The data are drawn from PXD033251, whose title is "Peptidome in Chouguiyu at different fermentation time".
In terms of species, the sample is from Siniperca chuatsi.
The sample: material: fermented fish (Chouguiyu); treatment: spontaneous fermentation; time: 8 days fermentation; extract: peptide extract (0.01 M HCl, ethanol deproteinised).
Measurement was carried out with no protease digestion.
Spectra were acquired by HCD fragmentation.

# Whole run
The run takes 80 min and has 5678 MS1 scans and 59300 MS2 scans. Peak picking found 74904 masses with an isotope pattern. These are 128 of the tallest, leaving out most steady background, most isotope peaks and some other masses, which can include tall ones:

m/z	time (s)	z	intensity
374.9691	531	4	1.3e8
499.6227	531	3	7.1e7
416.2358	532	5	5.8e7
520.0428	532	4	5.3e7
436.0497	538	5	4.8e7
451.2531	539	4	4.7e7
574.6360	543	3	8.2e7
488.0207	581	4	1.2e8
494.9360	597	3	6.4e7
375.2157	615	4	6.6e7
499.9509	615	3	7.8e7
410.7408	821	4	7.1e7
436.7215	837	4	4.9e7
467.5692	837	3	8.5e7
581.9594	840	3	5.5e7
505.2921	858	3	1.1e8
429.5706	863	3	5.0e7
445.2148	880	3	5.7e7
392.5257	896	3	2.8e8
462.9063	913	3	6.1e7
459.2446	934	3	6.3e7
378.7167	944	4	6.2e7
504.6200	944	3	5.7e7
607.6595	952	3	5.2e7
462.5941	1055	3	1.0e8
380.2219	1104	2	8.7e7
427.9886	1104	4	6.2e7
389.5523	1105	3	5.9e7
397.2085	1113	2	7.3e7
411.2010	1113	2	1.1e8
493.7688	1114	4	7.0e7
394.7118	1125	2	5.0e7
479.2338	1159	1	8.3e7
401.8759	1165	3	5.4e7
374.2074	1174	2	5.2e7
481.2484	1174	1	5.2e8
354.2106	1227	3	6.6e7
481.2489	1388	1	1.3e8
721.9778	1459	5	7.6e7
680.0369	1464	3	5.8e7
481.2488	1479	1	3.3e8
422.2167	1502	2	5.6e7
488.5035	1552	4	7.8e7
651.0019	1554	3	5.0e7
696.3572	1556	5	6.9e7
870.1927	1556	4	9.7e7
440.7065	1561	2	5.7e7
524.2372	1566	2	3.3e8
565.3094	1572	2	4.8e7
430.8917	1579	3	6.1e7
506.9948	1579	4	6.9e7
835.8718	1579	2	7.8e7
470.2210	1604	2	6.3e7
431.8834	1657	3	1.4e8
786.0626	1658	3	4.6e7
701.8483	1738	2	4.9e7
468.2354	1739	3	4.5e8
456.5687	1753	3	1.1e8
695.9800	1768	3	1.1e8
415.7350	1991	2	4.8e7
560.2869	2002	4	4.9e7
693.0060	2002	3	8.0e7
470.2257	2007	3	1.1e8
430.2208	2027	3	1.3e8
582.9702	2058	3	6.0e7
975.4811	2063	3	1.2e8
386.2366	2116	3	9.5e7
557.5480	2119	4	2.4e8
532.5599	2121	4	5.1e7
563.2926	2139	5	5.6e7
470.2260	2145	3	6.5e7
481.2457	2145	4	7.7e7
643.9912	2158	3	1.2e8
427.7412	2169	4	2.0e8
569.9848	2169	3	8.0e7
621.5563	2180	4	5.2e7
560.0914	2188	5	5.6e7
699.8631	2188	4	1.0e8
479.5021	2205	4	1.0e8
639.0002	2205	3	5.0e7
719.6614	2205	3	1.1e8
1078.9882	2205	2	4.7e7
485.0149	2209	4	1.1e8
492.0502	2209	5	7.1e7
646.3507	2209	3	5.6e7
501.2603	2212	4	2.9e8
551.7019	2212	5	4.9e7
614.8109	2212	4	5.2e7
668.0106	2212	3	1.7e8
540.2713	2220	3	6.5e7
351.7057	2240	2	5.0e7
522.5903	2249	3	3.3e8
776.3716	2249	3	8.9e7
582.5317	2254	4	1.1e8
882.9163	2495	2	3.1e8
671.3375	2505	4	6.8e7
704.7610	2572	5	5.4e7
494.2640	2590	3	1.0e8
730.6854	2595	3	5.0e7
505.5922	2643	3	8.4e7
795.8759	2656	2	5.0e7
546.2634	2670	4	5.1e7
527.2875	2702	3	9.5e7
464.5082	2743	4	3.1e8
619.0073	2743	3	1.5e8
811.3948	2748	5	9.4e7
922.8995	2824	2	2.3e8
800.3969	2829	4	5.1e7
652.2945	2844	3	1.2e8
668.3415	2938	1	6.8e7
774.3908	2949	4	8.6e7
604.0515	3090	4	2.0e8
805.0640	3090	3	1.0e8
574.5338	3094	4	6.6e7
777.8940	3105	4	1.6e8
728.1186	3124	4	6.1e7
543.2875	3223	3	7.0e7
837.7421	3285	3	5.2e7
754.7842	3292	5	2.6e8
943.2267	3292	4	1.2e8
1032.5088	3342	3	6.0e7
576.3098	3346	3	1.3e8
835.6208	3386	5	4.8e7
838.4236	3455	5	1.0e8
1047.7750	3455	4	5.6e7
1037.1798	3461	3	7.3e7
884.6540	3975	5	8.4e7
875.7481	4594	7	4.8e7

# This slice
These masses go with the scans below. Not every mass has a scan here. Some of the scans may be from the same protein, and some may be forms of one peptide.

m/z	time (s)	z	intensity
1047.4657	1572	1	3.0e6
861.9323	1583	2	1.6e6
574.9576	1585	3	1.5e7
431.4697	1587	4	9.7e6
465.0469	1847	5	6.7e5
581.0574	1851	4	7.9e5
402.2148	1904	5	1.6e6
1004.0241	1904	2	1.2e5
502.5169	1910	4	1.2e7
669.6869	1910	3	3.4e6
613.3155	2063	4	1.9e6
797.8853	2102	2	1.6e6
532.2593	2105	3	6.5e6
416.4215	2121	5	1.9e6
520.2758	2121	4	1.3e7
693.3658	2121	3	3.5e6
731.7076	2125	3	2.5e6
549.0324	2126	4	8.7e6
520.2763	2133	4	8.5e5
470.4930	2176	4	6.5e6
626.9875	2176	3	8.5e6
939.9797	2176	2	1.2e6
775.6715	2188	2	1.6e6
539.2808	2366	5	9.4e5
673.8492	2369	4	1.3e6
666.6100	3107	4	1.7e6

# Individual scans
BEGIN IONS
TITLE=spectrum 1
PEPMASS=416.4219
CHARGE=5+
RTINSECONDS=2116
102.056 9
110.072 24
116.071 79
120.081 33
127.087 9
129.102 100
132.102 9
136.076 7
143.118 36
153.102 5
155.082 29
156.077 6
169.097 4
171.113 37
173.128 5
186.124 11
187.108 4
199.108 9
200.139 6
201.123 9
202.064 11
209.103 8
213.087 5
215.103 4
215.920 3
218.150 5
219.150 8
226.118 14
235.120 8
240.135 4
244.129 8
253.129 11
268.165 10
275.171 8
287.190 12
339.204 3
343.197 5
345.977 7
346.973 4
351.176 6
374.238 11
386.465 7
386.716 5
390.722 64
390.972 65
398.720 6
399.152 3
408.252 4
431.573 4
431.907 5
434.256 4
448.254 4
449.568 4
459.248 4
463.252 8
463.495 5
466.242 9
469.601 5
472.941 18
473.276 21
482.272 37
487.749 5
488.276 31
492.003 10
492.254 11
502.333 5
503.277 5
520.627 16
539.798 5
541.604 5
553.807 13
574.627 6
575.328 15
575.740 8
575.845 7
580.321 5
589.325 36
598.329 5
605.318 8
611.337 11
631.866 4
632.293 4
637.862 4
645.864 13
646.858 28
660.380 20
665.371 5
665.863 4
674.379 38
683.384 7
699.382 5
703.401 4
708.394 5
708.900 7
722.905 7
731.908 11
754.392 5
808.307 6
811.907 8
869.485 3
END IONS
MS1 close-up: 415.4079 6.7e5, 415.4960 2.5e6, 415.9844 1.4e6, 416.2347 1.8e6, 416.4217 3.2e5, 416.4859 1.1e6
Best match: IDKVDEERYDLEAKVGKA [fairly high]
Peak assignments: 218.150 -> y2, 275.171 -> y3, 374.238 -> y4, 502.333 -> y5, 287.190 -> y6^2+, 408.252 -> y8^2+, 754.392 -> y13^2+, 811.907 -> y14^2+, 541.604 -> y14^3+, 574.627 -> y15^3+, 632.293 -> b10^2+, 200.139 -> y2-18, 343.197 -> y7-17^2+, 339.204 -> b3-18, 201.123 -> a2, 102.056 -> imm E, 136.076 -> imm Y

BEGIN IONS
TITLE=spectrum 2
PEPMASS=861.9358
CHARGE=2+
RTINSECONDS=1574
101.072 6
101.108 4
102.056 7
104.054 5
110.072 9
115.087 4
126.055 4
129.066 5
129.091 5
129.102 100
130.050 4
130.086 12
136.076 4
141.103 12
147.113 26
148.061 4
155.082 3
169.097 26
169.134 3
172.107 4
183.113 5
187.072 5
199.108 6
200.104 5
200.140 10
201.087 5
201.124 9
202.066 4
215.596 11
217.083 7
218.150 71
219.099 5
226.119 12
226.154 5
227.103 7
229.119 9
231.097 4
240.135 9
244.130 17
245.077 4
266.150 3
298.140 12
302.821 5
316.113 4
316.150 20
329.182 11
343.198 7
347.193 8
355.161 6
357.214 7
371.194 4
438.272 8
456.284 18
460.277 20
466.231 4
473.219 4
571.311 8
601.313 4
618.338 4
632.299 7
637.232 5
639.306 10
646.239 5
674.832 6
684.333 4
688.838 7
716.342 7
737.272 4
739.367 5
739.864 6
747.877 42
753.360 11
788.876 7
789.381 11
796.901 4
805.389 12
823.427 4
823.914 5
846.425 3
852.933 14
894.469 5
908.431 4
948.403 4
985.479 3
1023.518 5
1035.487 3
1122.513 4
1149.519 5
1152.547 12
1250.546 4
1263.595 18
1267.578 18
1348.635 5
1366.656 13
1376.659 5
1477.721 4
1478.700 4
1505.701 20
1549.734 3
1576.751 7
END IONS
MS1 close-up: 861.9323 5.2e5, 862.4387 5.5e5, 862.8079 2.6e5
Best match: IDKVDEERYDLEAK [high]
Peak assignments: 147.113 -> y1, 218.150 -> y2, 347.193 -> y3, 460.277 -> y4, 894.469 -> y7, 1023.518 -> y8, 1152.547 -> y9, 1267.578 -> y10, 1366.656 -> y11, 747.877 -> y12^2+, 805.389 -> y13^2+, 229.119 -> b2, 357.214 -> b3, 456.284 -> b4, 571.311 -> b5, 1263.595 -> b10, 632.299 -> b10^2+, 1376.659 -> b11, 688.838 -> b11^2+, 1505.701 -> b12, 753.360 -> b12^2+, 1576.751 -> b13, 788.876 -> b13^2+, 129.102 -> y1-18, 130.086 -> y1-17, 200.140 -> y2-18, 329.182 -> y3-18, 1250.546 -> y10-17, 1348.635 -> y11-18, 674.832 -> y11-18^2+, 1477.721 -> y12-17, 739.367 -> y12-17^2+, 438.272 -> b4-18, 201.124 -> a2, 852.933 -> precursor-18^2+, 201.087 -> internal-EA, 217.083 -> internal-DE-28, 244.130 -> internal-DK, 245.077 -> internal-DE, 343.198 -> internal-DKV, 101.108 -> imm K, 102.056 -> imm E, 136.076 -> imm Y, 739.864 -> y12-17^2+ 13C, 789.381 -> b13^2+ 13C

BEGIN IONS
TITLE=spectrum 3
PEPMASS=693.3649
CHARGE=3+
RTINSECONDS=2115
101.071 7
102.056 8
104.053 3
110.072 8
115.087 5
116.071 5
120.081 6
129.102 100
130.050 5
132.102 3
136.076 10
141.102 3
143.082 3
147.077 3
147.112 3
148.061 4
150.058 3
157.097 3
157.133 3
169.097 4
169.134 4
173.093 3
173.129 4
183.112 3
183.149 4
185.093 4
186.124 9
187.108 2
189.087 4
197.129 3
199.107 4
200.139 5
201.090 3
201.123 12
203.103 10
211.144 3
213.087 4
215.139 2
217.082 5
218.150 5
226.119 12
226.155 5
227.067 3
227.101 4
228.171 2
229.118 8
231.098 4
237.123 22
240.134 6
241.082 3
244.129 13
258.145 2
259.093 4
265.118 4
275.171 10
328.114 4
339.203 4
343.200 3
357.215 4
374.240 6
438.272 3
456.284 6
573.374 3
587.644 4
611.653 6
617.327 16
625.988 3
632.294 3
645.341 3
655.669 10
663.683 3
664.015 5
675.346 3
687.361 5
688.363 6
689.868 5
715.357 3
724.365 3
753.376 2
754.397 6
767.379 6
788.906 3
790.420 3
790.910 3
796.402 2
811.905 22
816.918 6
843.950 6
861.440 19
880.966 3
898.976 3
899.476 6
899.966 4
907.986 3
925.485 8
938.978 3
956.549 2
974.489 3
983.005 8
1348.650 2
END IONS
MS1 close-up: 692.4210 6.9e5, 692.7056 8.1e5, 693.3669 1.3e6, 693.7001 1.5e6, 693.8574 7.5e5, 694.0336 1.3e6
The same neutral mass as scan 1, in a different charge state and at about the same time. Shared peaks include that scan's b10^2+, y2, y3, y4, y13^2+ and y14^2+.
Best match: IDKVDEERYDLEAKVGKA [high]
Peak assignments: 218.150 -> y2, 275.171 -> y3, 374.240 -> y4, 573.374 -> y6, 689.868 -> y12^2+, 754.397 -> y13^2+, 811.905 -> y14^2+, 861.440 -> y15^2+, 925.485 -> y16^2+, 617.327 -> y16^3+, 983.005 -> y17^2+, 655.669 -> y17^3+, 229.118 -> b2, 357.215 -> b3, 456.284 -> b4, 632.294 -> b10^2+, 200.139 -> y2-18, 258.145 -> y3-17, 343.200 -> y7-17^2+, 974.489 -> y17-17^2+, 339.203 -> b3-18, 438.272 -> b4-18, 201.123 -> a2, 687.361 -> precursor-18^3+, 102.056 -> imm E, 136.076 -> imm Y

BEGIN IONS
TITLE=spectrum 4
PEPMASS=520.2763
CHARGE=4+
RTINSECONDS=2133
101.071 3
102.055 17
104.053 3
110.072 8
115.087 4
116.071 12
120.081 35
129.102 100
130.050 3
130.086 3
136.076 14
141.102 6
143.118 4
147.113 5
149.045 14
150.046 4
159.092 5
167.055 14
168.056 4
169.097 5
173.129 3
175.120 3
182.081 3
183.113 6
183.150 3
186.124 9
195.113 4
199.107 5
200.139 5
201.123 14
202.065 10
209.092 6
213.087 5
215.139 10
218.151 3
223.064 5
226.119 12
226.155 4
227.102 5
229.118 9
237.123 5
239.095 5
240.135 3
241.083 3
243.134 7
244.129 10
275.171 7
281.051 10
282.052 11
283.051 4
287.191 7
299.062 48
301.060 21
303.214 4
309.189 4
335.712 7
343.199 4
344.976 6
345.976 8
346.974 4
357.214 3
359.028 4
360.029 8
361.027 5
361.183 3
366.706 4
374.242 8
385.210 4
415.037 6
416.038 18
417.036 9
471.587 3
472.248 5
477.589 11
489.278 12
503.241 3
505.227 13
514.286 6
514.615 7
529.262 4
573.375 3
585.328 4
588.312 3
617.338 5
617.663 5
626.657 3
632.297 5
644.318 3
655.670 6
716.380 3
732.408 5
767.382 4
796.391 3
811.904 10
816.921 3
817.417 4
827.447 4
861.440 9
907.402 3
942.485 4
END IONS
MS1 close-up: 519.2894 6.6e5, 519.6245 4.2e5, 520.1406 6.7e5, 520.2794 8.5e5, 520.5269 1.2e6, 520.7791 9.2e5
The same neutral mass as scan 1, in a different charge state and at about the same time. The peaks in common include that scan's b10^2+, y2, y3, y4, y6^2+ and y14^2+.
Best match: IDKVDEERYDLEAKVGKA [fairly high]
Peak assignments: 218.151 -> y2, 275.171 -> y3, 374.242 -> y4, 573.375 -> y6, 287.191 -> y6^2+, 811.904 -> y14^2+, 861.440 -> y15^2+, 655.670 -> y17^3+, 229.118 -> b2, 357.214 -> b3, 632.297 -> b10^2+, 200.139 -> y2-18, 343.199 -> y7-17^2+, 201.123 -> a2, 102.055 -> imm E, 136.076 -> imm Y

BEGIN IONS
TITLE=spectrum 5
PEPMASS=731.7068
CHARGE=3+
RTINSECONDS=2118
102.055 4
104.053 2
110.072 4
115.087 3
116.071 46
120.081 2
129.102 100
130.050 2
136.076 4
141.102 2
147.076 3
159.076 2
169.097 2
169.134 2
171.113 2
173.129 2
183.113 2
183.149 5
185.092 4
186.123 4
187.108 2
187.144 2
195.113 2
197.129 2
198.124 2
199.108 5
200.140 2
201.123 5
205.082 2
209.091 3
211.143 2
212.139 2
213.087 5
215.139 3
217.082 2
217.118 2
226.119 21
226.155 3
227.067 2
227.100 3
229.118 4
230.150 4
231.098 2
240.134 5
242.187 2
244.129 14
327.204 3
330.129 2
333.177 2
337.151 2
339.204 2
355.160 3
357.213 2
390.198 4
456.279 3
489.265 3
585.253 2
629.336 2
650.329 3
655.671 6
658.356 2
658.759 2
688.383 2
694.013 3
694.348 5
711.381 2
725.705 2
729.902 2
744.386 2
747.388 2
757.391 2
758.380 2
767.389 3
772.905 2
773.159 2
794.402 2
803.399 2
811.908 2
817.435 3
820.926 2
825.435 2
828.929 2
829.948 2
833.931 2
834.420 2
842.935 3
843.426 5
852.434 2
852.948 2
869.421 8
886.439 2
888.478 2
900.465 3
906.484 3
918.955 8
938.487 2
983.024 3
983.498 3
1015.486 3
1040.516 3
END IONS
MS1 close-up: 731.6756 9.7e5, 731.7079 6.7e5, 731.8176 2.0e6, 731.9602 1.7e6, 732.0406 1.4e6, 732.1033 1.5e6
Against scan 4, the neutral mass is about 115.02 Da heavier. Shared peaks include that scan's b2 and b3. Shifted by that mass, divided by the ion's charge: scan 4's y2 to 333.177 (y3 here), y3 to 390.198 (y4 here), y4 to 489.265 (y5 here), y14^2+ to 869.421 (y15^2+ here), y15^2+ to 918.955 (y16^2+ here).
Best match: IDKVDEERYDLEAKVGKAD [fairly high]
Peak assignments: 205.082 -> y2, 333.177 -> y3, 390.198 -> y4, 489.265 -> y5, 817.435 -> y8, 747.388 -> y13^2+, 811.908 -> y14^2+, 869.421 -> y15^2+, 918.955 -> y16^2+, 655.671 -> y17^3+, 1040.516 -> y18^2+, 694.013 -> y18^3+, 229.118 -> b2, 357.213 -> b3, 456.279 -> b4, 803.399 -> y14-17^2+, 339.204 -> b3-18, 201.123 -> a2, 725.705 -> precursor-18^3+, 102.055 -> imm E, 136.076 -> imm Y, 694.348 -> y18^3+ 13C

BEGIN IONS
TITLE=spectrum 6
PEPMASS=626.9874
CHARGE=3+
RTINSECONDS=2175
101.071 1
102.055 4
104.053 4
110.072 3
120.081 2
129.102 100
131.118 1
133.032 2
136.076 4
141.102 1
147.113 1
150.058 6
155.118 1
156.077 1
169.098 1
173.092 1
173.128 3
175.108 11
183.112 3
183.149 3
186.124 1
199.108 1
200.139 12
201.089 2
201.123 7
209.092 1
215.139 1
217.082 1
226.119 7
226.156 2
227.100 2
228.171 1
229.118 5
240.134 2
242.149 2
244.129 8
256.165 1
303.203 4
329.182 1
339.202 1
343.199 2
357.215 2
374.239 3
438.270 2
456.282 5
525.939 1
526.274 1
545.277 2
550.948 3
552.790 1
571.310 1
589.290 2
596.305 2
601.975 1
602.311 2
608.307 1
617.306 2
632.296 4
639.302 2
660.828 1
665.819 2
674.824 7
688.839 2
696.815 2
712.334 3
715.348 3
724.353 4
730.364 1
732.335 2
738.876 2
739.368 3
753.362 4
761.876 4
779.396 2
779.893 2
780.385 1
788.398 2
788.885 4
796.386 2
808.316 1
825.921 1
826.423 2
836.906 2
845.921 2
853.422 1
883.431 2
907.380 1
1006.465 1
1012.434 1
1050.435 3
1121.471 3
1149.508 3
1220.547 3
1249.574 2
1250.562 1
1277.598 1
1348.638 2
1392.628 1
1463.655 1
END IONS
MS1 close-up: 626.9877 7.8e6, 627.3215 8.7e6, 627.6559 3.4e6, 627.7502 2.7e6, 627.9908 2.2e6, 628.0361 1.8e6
Compared with scan 2, the neutral mass is about 156.08 Da heavier. Shared peaks include scan 2's b2, b3, b4, b5, b10^2+, b11^2+, b12^2+ and b13^2+. Moved by the same mass, divided by the ion's charge: that scan's y1 to 303.203 (y3 here), y2 to 374.239 (y4 here), y12^2+ to 825.921 (y14^2+ here), y13^2+ to 883.431 (y15^2+ here).
Best match: IDKVDEERYDLEAKVG [high]
Peak assignments: 175.108 -> y2, 303.203 -> y3, 374.239 -> y4, 712.334 -> y12^2+, 761.876 -> y13^2+, 825.921 -> y14^2+, 550.948 -> y14^3+, 883.431 -> y15^2+, 589.290 -> y15^3+, 229.118 -> b2, 357.215 -> b3, 456.282 -> b4, 571.310 -> b5, 632.296 -> b10^2+, 688.839 -> b11^2+, 753.362 -> b12^2+, 788.885 -> b13^2+, 339.202 -> b3-18, 438.270 -> b4-18, 201.123 -> a2, 329.182 -> internal-EAK, 343.199 -> internal-DKV, 102.055 -> imm E, 136.076 -> imm Y, 826.423 -> y14^2+ 13C

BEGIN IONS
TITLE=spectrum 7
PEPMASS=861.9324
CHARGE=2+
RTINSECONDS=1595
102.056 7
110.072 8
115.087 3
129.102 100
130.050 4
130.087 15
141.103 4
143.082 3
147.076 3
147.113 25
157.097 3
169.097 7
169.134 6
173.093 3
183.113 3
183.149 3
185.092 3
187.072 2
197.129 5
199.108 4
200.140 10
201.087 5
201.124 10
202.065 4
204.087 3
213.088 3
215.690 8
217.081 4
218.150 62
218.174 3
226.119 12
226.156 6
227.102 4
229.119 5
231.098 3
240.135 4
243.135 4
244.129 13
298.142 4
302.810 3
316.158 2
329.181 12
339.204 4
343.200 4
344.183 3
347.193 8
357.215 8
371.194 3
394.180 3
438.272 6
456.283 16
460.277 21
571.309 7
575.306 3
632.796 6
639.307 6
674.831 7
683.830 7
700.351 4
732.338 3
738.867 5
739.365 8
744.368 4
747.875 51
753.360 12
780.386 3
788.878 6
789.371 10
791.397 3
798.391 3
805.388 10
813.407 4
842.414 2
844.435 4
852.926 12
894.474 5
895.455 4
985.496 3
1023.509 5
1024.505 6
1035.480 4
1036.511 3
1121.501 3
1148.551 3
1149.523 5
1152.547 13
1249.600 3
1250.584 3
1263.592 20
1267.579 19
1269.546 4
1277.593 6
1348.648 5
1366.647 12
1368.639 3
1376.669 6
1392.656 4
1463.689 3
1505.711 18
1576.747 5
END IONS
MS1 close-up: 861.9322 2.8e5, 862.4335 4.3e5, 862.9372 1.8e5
The same precursor as scan 2 and at about the same time. The peaks in common include that scan's y4, y7, y8, y9, y10, y11, y12^2+ and y13^2+.
Best match: IDKVDEERYDLEAK [high]
Peak assignments: 147.113 -> y1, 218.150 -> y2, 347.193 -> y3, 460.277 -> y4, 575.306 -> y5, 894.474 -> y7, 1023.509 -> y8, 1152.547 -> y9, 1267.579 -> y10, 1366.647 -> y11, 683.830 -> y11^2+, 747.875 -> y12^2+, 805.388 -> y13^2+, 229.119 -> b2, 357.215 -> b3, 456.283 -> b4, 571.309 -> b5, 700.351 -> b6, 985.496 -> b8, 1148.551 -> b9, 1263.592 -> b10, 1376.669 -> b11, 1505.711 -> b12, 753.360 -> b12^2+, 1576.747 -> b13, 788.878 -> b13^2+, 129.102 -> y1-18, 130.087 -> y1-17, 200.140 -> y2-18, 329.181 -> y3-18, 1348.648 -> y11-18, 738.867 -> y12-18^2+, 739.365 -> y12-17^2+, 339.204 -> b3-18, 438.272 -> b4-18, 201.124 -> a2, 852.926 -> precursor-18^2+, 173.093 -> internal-EA-28, 201.087 -> internal-EA, 243.135 -> internal-LE, 244.129 -> internal-DK, 343.200 -> internal-DKV, 102.056 -> imm E, 1024.505 -> y8 13C

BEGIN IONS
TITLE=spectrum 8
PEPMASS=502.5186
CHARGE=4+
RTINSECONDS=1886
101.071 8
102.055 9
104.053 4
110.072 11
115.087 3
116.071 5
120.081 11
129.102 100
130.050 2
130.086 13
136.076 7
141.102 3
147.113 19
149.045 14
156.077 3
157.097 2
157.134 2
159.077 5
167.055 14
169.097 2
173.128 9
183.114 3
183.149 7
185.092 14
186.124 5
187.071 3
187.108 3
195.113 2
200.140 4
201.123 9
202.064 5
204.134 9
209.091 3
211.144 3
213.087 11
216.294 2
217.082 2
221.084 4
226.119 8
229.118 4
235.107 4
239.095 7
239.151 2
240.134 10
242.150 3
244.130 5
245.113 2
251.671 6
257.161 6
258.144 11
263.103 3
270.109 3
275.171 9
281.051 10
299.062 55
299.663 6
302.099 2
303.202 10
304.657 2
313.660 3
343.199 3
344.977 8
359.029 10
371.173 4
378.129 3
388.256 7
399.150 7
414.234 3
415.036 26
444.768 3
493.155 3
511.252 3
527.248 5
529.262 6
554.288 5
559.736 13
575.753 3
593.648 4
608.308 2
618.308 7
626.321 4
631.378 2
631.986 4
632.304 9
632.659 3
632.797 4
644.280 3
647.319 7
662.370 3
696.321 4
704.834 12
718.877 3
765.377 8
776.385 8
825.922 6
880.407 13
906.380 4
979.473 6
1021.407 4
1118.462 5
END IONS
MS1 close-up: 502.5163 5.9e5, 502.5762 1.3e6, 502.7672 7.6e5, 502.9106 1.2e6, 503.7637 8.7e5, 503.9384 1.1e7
Relative to scan 3, the neutral mass is about 71.03 Da lighter. Recurring here: that scan's b2. Shifted by that mass, divided by the ion's charge: that scan's y13^2+ to 718.877 (y12^2+ here), y14^2+ to 776.385 (y13^2+ here), y15^2+ to 825.922 (y14^2+ here), y16^3+ to 593.648 (y15^3+ here), y17^3+ to 631.986 (y16^3+ here).
Best match: IDKVDEERYDLEAKVGK [high]
Peak assignments: 147.113 -> y1, 204.134 -> y2, 303.202 -> y3, 251.671 -> y5^2+, 631.378 -> y6, 718.877 -> y12^2+, 776.385 -> y13^2+, 825.922 -> y14^2+, 593.648 -> y15^3+, 631.986 -> y16^3+, 229.118 -> b2, 129.102 -> y1-18, 130.086 -> y1-17, 186.124 -> y2-18, 187.108 -> y2-17, 554.288 -> b5-17, 201.123 -> a2, 102.055 -> imm E, 136.076 -> imm Y

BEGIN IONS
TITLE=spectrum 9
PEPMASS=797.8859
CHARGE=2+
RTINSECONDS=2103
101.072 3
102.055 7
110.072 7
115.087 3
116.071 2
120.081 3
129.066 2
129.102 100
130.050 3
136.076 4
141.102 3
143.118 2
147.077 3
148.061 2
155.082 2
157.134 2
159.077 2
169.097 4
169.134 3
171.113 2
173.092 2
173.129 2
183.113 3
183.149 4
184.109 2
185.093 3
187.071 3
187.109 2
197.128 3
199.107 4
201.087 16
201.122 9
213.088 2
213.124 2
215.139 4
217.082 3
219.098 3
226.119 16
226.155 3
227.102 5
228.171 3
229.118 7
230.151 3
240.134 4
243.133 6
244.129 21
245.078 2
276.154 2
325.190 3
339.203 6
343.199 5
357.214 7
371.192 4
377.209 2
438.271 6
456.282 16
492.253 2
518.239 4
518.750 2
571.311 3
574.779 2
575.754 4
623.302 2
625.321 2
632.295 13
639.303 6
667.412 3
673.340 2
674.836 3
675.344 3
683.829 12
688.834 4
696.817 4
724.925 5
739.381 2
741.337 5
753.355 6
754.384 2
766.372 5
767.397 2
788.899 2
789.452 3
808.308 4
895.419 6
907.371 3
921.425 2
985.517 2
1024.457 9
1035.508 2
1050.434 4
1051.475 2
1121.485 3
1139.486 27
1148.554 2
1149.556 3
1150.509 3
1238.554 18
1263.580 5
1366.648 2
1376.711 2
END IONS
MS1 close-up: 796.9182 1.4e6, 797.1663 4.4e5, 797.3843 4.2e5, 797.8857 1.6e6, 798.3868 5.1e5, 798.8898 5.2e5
Relative to scan 7, this peptide measures about 128.09 Da lighter. Shared peaks include that scan's b2, b3, b4, b5, b9, b10 and b12^2+. Moved by the same mass: scan 7's y3 to 219.098 (y2 here), y7 to 766.372 (y6 here), y8 to 895.419 (y7 here), y9 to 1024.457 (y8 here), y10 to 1139.486 (y9 here).
Best match: IDKVDEERYDLEA [high]
Peak assignments: 219.098 -> y2, 766.372 -> y6, 895.419 -> y7, 1024.457 -> y8, 1139.486 -> y9, 1238.554 -> y10, 1366.648 -> y11, 683.829 -> y11^2+, 741.337 -> y12^2+, 229.118 -> b2, 357.214 -> b3, 456.282 -> b4, 571.311 -> b5, 1148.554 -> b9, 574.779 -> b9^2+, 1263.580 -> b10, 632.295 -> b10^2+, 688.834 -> b11^2+, 753.355 -> b12^2+, 201.087 -> y2-18, 1121.485 -> y9-18, 339.203 -> b3-18, 438.271 -> b4-18, 201.122 -> a2, 343.199 -> internal-DKV, 102.055 -> imm E, 136.076 -> imm Y

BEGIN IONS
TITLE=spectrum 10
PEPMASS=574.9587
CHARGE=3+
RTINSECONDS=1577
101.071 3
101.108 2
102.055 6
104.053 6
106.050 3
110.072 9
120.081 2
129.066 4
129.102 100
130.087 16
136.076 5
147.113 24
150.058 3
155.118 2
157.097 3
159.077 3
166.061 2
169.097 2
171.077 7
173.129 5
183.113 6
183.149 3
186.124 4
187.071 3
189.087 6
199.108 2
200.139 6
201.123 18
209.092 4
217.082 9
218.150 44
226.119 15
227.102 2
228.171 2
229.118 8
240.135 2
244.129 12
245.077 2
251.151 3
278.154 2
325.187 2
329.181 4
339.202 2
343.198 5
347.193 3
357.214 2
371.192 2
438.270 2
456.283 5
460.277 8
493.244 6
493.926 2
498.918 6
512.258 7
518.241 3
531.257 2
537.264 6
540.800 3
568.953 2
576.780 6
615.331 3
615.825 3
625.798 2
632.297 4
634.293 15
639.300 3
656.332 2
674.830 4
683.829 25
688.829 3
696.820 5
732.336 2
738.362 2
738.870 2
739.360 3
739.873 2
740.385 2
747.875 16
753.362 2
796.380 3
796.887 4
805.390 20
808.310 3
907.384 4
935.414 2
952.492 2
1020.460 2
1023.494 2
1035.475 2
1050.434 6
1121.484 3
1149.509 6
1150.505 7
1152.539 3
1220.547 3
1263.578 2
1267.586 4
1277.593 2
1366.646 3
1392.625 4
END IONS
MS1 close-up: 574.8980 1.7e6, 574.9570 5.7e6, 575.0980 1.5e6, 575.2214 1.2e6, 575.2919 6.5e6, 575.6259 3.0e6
Same neutral mass as scan 2, at another charge and at about the same time. Recurring here: scan 2's y1, y2, y3, y4, y10, y11, y12^2+ and y13^2+.
Best match: IDKVDEERYDLEAK [high]
Peak assignments: 147.113 -> y1, 218.150 -> y2, 347.193 -> y3, 460.277 -> y4, 738.362 -> y6, 512.258 -> y8^2+, 576.780 -> y9^2+, 1267.586 -> y10, 634.293 -> y10^2+, 1366.646 -> y11, 683.829 -> y11^2+, 747.875 -> y12^2+, 498.918 -> y12^3+, 805.390 -> y13^2+, 537.264 -> y13^3+, 229.118 -> b2, 357.214 -> b3, 456.283 -> b4, 1263.578 -> b10, 632.297 -> b10^2+, 753.362 -> b12^2+, 129.102 -> y1-18, 130.087 -> y1-17, 200.139 -> y2-18, 329.181 -> y3-18, 674.830 -> y11-18^2+, 738.870 -> y12-18^2+, 739.360 -> y12-17^2+, 796.380 -> y13-18^2+, 339.202 -> b3-18, 438.270 -> b4-18, 201.123 -> a2, 568.953 -> precursor-18^3+, 217.082 -> internal-DE-28, 228.171 -> internal-KV, 244.129 -> internal-DK, 245.077 -> internal-DE, 343.198 -> internal-DKV, 101.108 -> imm K, 102.055 -> imm E, 136.076 -> imm Y, 796.887 -> y13-18^2+ 13C

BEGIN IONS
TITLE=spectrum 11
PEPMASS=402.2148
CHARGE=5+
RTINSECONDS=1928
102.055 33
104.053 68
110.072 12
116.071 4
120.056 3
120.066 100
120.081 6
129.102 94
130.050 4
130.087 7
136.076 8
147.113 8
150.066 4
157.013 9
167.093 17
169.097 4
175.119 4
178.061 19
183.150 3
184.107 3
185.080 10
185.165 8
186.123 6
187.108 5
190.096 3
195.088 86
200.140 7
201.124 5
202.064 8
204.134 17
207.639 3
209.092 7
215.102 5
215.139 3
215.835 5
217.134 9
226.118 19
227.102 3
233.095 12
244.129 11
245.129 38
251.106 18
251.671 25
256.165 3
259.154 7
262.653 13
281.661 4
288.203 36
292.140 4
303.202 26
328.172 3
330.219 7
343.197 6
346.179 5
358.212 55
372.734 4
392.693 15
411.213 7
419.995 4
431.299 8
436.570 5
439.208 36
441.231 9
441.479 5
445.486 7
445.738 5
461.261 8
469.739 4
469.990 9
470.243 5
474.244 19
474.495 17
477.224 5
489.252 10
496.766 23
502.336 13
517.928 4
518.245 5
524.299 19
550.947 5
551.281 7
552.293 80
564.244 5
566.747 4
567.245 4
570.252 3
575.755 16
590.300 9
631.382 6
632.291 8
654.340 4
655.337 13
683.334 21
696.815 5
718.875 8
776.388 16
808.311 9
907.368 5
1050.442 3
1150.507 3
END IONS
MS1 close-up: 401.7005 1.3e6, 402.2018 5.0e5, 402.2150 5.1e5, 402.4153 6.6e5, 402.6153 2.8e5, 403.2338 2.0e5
Same neutral mass as scan 8, in a different charge state. Shared peaks include that scan's y1, y2, y3, y5^2+, y6, y12^2+ and y13^2+.
Best match: IDKVDEERYDLEAKVGK [high]
Peak assignments: 147.113 -> y1, 204.134 -> y2, 303.202 -> y3, 431.299 -> y4, 502.336 -> y5, 251.671 -> y5^2+, 631.382 -> y6, 372.734 -> y7^2+, 436.570 -> y11^3+, 718.875 -> y12^2+, 776.388 -> y13^2+, 517.928 -> y13^3+, 550.947 -> y14^3+, 632.291 -> b10^2+, 129.102 -> y1-18, 130.087 -> y1-17, 186.123 -> y2-18, 187.108 -> y2-17, 207.639 -> y4-17^2+, 683.334 -> b6-17, 201.124 -> a2, 102.055 -> imm E, 136.076 -> imm Y, 551.281 -> y14^3+ 13C

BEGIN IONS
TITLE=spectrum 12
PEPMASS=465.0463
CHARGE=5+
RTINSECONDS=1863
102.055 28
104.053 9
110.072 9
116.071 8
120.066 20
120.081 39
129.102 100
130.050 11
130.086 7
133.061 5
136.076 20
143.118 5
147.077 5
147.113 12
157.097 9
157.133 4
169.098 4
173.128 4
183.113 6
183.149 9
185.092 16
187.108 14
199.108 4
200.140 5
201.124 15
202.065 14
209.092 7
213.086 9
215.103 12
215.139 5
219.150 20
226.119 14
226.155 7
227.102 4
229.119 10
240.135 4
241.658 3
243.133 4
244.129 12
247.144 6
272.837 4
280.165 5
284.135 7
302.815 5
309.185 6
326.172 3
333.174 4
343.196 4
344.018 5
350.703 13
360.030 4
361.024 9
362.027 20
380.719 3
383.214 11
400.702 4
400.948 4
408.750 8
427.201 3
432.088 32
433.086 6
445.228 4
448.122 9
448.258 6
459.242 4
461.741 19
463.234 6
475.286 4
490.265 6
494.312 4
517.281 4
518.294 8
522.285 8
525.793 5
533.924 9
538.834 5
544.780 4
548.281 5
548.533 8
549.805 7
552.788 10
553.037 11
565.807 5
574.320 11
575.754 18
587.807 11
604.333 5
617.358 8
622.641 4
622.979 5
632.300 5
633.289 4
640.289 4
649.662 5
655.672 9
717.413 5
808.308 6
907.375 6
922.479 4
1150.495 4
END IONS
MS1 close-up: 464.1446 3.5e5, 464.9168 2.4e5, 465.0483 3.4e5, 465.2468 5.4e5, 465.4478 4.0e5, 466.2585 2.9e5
Relative to scan 5, the neutral mass is about 128.10 Da heavier. The peaks in common include scan 5's b2. Shifted by that mass: that scan's y2 to 333.174 (y3 here), y4 to 518.294 (y5 here), y5 to 617.358 (y6 here).
Best match: IDKVDEERYDLEAKVGKADK [fairly high]
Peak assignments: 147.113 -> y1, 333.174 -> y3, 518.294 -> y5, 617.358 -> y6, 309.185 -> y6^2+, 408.750 -> y8^2+, 272.837 -> y8^3+, 622.641 -> y16^3+, 655.672 -> y17^3+, 229.119 -> b2, 632.300 -> b10^2+, 129.102 -> y1-18, 130.086 -> y1-17, 244.129 -> y2-18, 201.124 -> a2, 102.055 -> imm E, 136.076 -> imm Y, 622.979 -> y16^3+ 13C

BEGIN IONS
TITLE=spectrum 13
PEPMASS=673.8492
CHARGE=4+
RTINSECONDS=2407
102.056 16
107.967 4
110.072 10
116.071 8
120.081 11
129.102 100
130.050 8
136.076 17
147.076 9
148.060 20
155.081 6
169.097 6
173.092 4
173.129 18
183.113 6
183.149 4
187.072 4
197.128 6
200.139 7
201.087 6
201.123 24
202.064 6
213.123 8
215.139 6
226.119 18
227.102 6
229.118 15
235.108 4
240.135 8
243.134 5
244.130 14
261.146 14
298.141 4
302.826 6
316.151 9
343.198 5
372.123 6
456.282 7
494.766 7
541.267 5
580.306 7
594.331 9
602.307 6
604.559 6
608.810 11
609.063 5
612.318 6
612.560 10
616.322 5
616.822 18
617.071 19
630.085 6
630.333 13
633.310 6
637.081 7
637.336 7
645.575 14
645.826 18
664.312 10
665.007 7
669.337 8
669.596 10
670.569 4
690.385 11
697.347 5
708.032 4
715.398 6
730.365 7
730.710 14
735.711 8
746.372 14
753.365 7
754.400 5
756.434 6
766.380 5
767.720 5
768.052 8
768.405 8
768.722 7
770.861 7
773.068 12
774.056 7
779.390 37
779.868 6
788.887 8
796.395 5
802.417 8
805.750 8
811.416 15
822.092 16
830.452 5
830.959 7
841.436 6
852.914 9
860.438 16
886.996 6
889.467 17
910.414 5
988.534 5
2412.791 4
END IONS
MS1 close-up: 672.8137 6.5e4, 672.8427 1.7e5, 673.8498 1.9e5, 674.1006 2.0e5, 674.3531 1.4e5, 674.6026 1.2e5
Relative to scan 12, the neutral mass is about 371.17 Da heavier. Recurring here: that scan's b2. Shifted by that mass, divided by the ion's charge: scan 12's y5 to 889.467 (y8 here), y6 to 988.534 (y9 here), y6^2+ to 494.766 (y9^2+ here), y8^2+ to 594.331 (y11^2+ here), y16^3+ to 746.372 (y19^3+ here).
Best match: IDKVDEERYDLEAKVGKADKEIE [high]
Peak assignments: 148.060 -> y1, 261.146 -> y2, 633.310 -> y5, 889.467 -> y8, 988.534 -> y9, 494.766 -> y9^2+, 594.331 -> y11^2+, 715.398 -> y13^2+, 665.007 -> y17^3+, 708.032 -> y18^3+, 746.372 -> y19^3+, 779.390 -> y20^3+, 822.092 -> y21^3+, 616.822 -> y21^4+, 860.438 -> y22^3+, 645.575 -> y22^4+, 229.118 -> b2, 456.282 -> b4, 753.365 -> b12^2+, 788.887 -> b13^2+, 852.914 -> b14^2+, 768.405 -> b20^3+, 811.416 -> b21^3+, 130.050 -> y1-18, 243.134 -> y2-18, 779.868 -> b13-18^2+, 201.123 -> a2, 669.337 -> precursor-18^4+, 669.596 -> precursor-17^4+, 343.198 -> internal-DKV, 102.056 -> imm E, 136.076 -> imm Y, 617.071 -> y21^4+ 13C, 645.826 -> y22^4+ 13C

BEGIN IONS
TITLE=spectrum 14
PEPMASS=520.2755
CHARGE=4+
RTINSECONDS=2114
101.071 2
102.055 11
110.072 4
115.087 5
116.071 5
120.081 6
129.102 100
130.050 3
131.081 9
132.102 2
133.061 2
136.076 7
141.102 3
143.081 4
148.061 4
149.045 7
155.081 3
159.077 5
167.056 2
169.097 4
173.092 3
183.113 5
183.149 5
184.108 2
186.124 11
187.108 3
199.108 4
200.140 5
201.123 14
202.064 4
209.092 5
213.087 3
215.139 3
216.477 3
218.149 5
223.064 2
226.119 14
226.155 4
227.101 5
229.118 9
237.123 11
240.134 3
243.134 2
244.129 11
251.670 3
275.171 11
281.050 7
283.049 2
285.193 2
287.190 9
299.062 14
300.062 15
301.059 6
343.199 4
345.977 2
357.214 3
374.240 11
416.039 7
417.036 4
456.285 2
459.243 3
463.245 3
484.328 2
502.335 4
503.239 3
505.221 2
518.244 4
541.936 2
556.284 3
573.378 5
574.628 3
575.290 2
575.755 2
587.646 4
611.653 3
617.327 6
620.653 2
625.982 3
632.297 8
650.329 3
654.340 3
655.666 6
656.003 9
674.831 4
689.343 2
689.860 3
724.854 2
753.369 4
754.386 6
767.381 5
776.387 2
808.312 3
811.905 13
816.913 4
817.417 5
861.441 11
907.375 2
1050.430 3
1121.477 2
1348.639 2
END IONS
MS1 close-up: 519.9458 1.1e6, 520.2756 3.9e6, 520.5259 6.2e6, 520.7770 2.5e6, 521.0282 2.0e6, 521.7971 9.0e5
The same neutral mass as scan 3, in a different charge state and at about the same time. Recurring here: that scan's y3, y4, y6, y13^2+, y14^2+, y15^2+, y16^3+ and y17^3+.
Best match: IDKVDEERYDLEAKVGKA [high]
Peak assignments: 218.149 -> y2, 275.171 -> y3, 374.240 -> y4, 502.335 -> y5, 251.670 -> y5^2+, 573.378 -> y6, 287.190 -> y6^2+, 754.386 -> y13^2+, 811.905 -> y14^2+, 861.441 -> y15^2+, 574.628 -> y15^3+, 617.327 -> y16^3+, 463.245 -> y16^4+, 655.666 -> y17^3+, 229.118 -> b2, 357.214 -> b3, 456.285 -> b4, 632.297 -> b10^2+, 200.140 -> y2-18, 343.199 -> y7-17^2+, 201.123 -> a2, 285.193 -> internal-KVG, 102.055 -> imm E, 136.076 -> imm Y, 656.003 -> y17^3+ 13C

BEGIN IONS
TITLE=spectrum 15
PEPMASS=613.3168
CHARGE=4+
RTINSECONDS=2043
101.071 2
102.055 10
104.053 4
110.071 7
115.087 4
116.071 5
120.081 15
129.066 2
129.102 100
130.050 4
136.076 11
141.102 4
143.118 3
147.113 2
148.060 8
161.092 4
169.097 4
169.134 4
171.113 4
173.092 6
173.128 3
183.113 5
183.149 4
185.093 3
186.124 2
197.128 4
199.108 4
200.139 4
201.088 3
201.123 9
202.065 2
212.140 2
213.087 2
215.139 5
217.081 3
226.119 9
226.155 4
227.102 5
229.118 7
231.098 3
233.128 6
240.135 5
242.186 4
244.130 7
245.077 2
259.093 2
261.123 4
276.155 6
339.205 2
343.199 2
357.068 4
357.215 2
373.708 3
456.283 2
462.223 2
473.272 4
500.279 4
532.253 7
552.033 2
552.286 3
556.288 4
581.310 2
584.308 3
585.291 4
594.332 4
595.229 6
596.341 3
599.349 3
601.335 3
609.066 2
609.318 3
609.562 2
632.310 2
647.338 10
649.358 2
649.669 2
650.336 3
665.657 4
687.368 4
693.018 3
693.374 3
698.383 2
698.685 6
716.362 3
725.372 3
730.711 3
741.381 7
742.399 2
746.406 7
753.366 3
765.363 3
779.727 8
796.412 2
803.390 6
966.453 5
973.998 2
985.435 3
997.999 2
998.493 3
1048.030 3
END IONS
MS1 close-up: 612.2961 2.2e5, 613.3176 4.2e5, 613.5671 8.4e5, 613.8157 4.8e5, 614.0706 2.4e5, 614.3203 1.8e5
Relative to scan 12, this peptide measures about 129.04 Da heavier. Recurring here: that scan's b2. Moved by the same mass, divided by the ion's charge: scan 12's y1 to 276.155 (y2 here), y3 to 462.223 (y4 here), y5 to 647.338 (y6 here), y6 to 746.406 (y7 here), y6^2+ to 373.708 (y7^2+ here).
Best match: IDKVDEERYDLEAKVGKADKE [high]
Peak assignments: 148.060 -> y1, 276.155 -> y2, 462.223 -> y4, 647.338 -> y6, 746.406 -> y7, 373.708 -> y7^2+, 473.272 -> y9^2+, 594.332 -> y11^2+, 584.308 -> y15^3+, 997.999 -> y17^2+, 665.657 -> y17^3+, 698.685 -> y18^3+, 741.381 -> y19^3+, 556.288 -> y19^4+, 779.727 -> y20^3+, 229.118 -> b2, 357.215 -> b3, 456.283 -> b4, 753.366 -> b12^2+, 687.368 -> b18^3+, 130.050 -> y1-18, 339.205 -> b3-18, 201.123 -> a2, 609.066 -> precursor-17^4+, 343.199 -> internal-DKV, 102.055 -> imm E, 136.076 -> imm Y, 609.318 -> precursor-17^4+ 13C, 998.493 -> y17^2+ 13C

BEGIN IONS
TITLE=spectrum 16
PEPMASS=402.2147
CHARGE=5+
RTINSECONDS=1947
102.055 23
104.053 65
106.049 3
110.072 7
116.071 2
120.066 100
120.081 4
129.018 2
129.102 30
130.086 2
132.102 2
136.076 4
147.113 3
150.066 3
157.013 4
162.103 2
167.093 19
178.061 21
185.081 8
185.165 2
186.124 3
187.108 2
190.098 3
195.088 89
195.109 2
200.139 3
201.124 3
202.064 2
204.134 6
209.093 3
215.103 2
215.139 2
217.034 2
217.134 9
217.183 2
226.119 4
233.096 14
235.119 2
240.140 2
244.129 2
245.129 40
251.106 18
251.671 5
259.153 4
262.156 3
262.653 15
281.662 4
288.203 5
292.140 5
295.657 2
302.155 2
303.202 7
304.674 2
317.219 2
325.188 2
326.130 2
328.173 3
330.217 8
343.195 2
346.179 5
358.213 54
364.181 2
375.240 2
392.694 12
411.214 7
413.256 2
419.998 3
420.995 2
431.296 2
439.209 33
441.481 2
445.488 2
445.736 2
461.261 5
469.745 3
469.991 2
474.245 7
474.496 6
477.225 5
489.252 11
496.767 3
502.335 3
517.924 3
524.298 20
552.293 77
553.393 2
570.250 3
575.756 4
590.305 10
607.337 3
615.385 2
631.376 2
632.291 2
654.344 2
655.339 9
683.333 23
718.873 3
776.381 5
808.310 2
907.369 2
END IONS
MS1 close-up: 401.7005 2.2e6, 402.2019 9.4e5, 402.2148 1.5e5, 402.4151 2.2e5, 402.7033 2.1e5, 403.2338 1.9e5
The same precursor as scan 11 and at about the same time. The peaks in common include scan 11's y3, y4, y5, y5^2+, y6, y12^2+, y13^2+ and y13^3+.
Best match: IDKVDEERYDLEAKVGK [fairly high]
Peak assignments: 147.113 -> y1, 204.134 -> y2, 303.202 -> y3, 431.296 -> y4, 502.335 -> y5, 251.671 -> y5^2+, 631.376 -> y6, 654.344 -> y11^2+, 718.873 -> y12^2+, 776.381 -> y13^2+, 517.924 -> y13^3+, 632.291 -> b10^2+, 129.102 -> y1-18, 130.086 -> y1-17, 186.124 -> y2-18, 187.108 -> y2-17, 201.124 -> a2, 102.055 -> imm E, 136.076 -> imm Y

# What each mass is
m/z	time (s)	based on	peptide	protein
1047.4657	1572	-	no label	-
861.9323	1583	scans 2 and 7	IDKVDEERYDLEAK	Troponin I (B9VJM2)
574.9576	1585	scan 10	IDKVDEERYDLEAK	Troponin I (B9VJM2)
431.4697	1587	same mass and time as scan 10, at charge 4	IDKVDEERYDLEAK	Troponin I (B9VJM2)
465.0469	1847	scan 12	IDKVDEERYDLEAKVGKADK	Troponin I (B9VJM2)
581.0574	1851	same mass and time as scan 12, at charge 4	IDKVDEERYDLEAKVGKADK	Troponin I (B9VJM2)
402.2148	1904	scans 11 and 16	IDKVDEERYDLEAKVGK	Troponin I (B9VJM2)
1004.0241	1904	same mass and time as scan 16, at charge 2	IDKVDEERYDLEAKVGK	Troponin I (B9VJM2)
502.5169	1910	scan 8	IDKVDEERYDLEAKVGK	Troponin I (B9VJM2)
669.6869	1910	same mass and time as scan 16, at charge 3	IDKVDEERYDLEAKVGK	Troponin I (B9VJM2)
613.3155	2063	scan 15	IDKVDEERYDLEAKVGKADKE	Troponin I (B9VJM2)
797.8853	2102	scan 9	IDKVDEERYDLEA	Troponin I (B9VJM2)
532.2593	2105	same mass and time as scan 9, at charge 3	IDKVDEERYDLEA	Troponin I (B9VJM2)
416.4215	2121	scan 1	IDKVDEERYDLEAKVGKA	Troponin I (B9VJM2)
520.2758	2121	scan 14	IDKVDEERYDLEAKVGKA	Troponin I (B9VJM2)
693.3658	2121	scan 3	IDKVDEERYDLEAKVGKA	Troponin I (B9VJM2)
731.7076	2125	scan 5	IDKVDEERYDLEAKVGKAD	Troponin I (B9VJM2)
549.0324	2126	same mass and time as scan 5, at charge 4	IDKVDEERYDLEAKVGKAD	Troponin I (B9VJM2)
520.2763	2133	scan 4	IDKVDEERYDLEAKVGKA	Troponin I (B9VJM2)
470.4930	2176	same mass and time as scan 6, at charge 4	IDKVDEERYDLEAKVG	Troponin I (B9VJM2)
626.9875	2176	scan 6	IDKVDEERYDLEAKVG	Troponin I (B9VJM2)
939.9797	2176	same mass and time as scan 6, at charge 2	IDKVDEERYDLEAKVG	Troponin I (B9VJM2)
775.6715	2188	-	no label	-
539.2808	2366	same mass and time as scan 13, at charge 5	IDKVDEERYDLEAKVGKADKEIE	Troponin I (B9VJM2)
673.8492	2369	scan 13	IDKVDEERYDLEAKVGKADKEIE	Troponin I (B9VJM2)
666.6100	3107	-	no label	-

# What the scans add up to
- Scans 1, 2, 3, 4, 5, 6, 7, 8, 9, 10, 11, 12, 13, 14, 15 and 16: 9 peptides of Troponin I (B9VJM2, Siniperca chuatsi). These scans cover residues 68-90 of its 171 residues.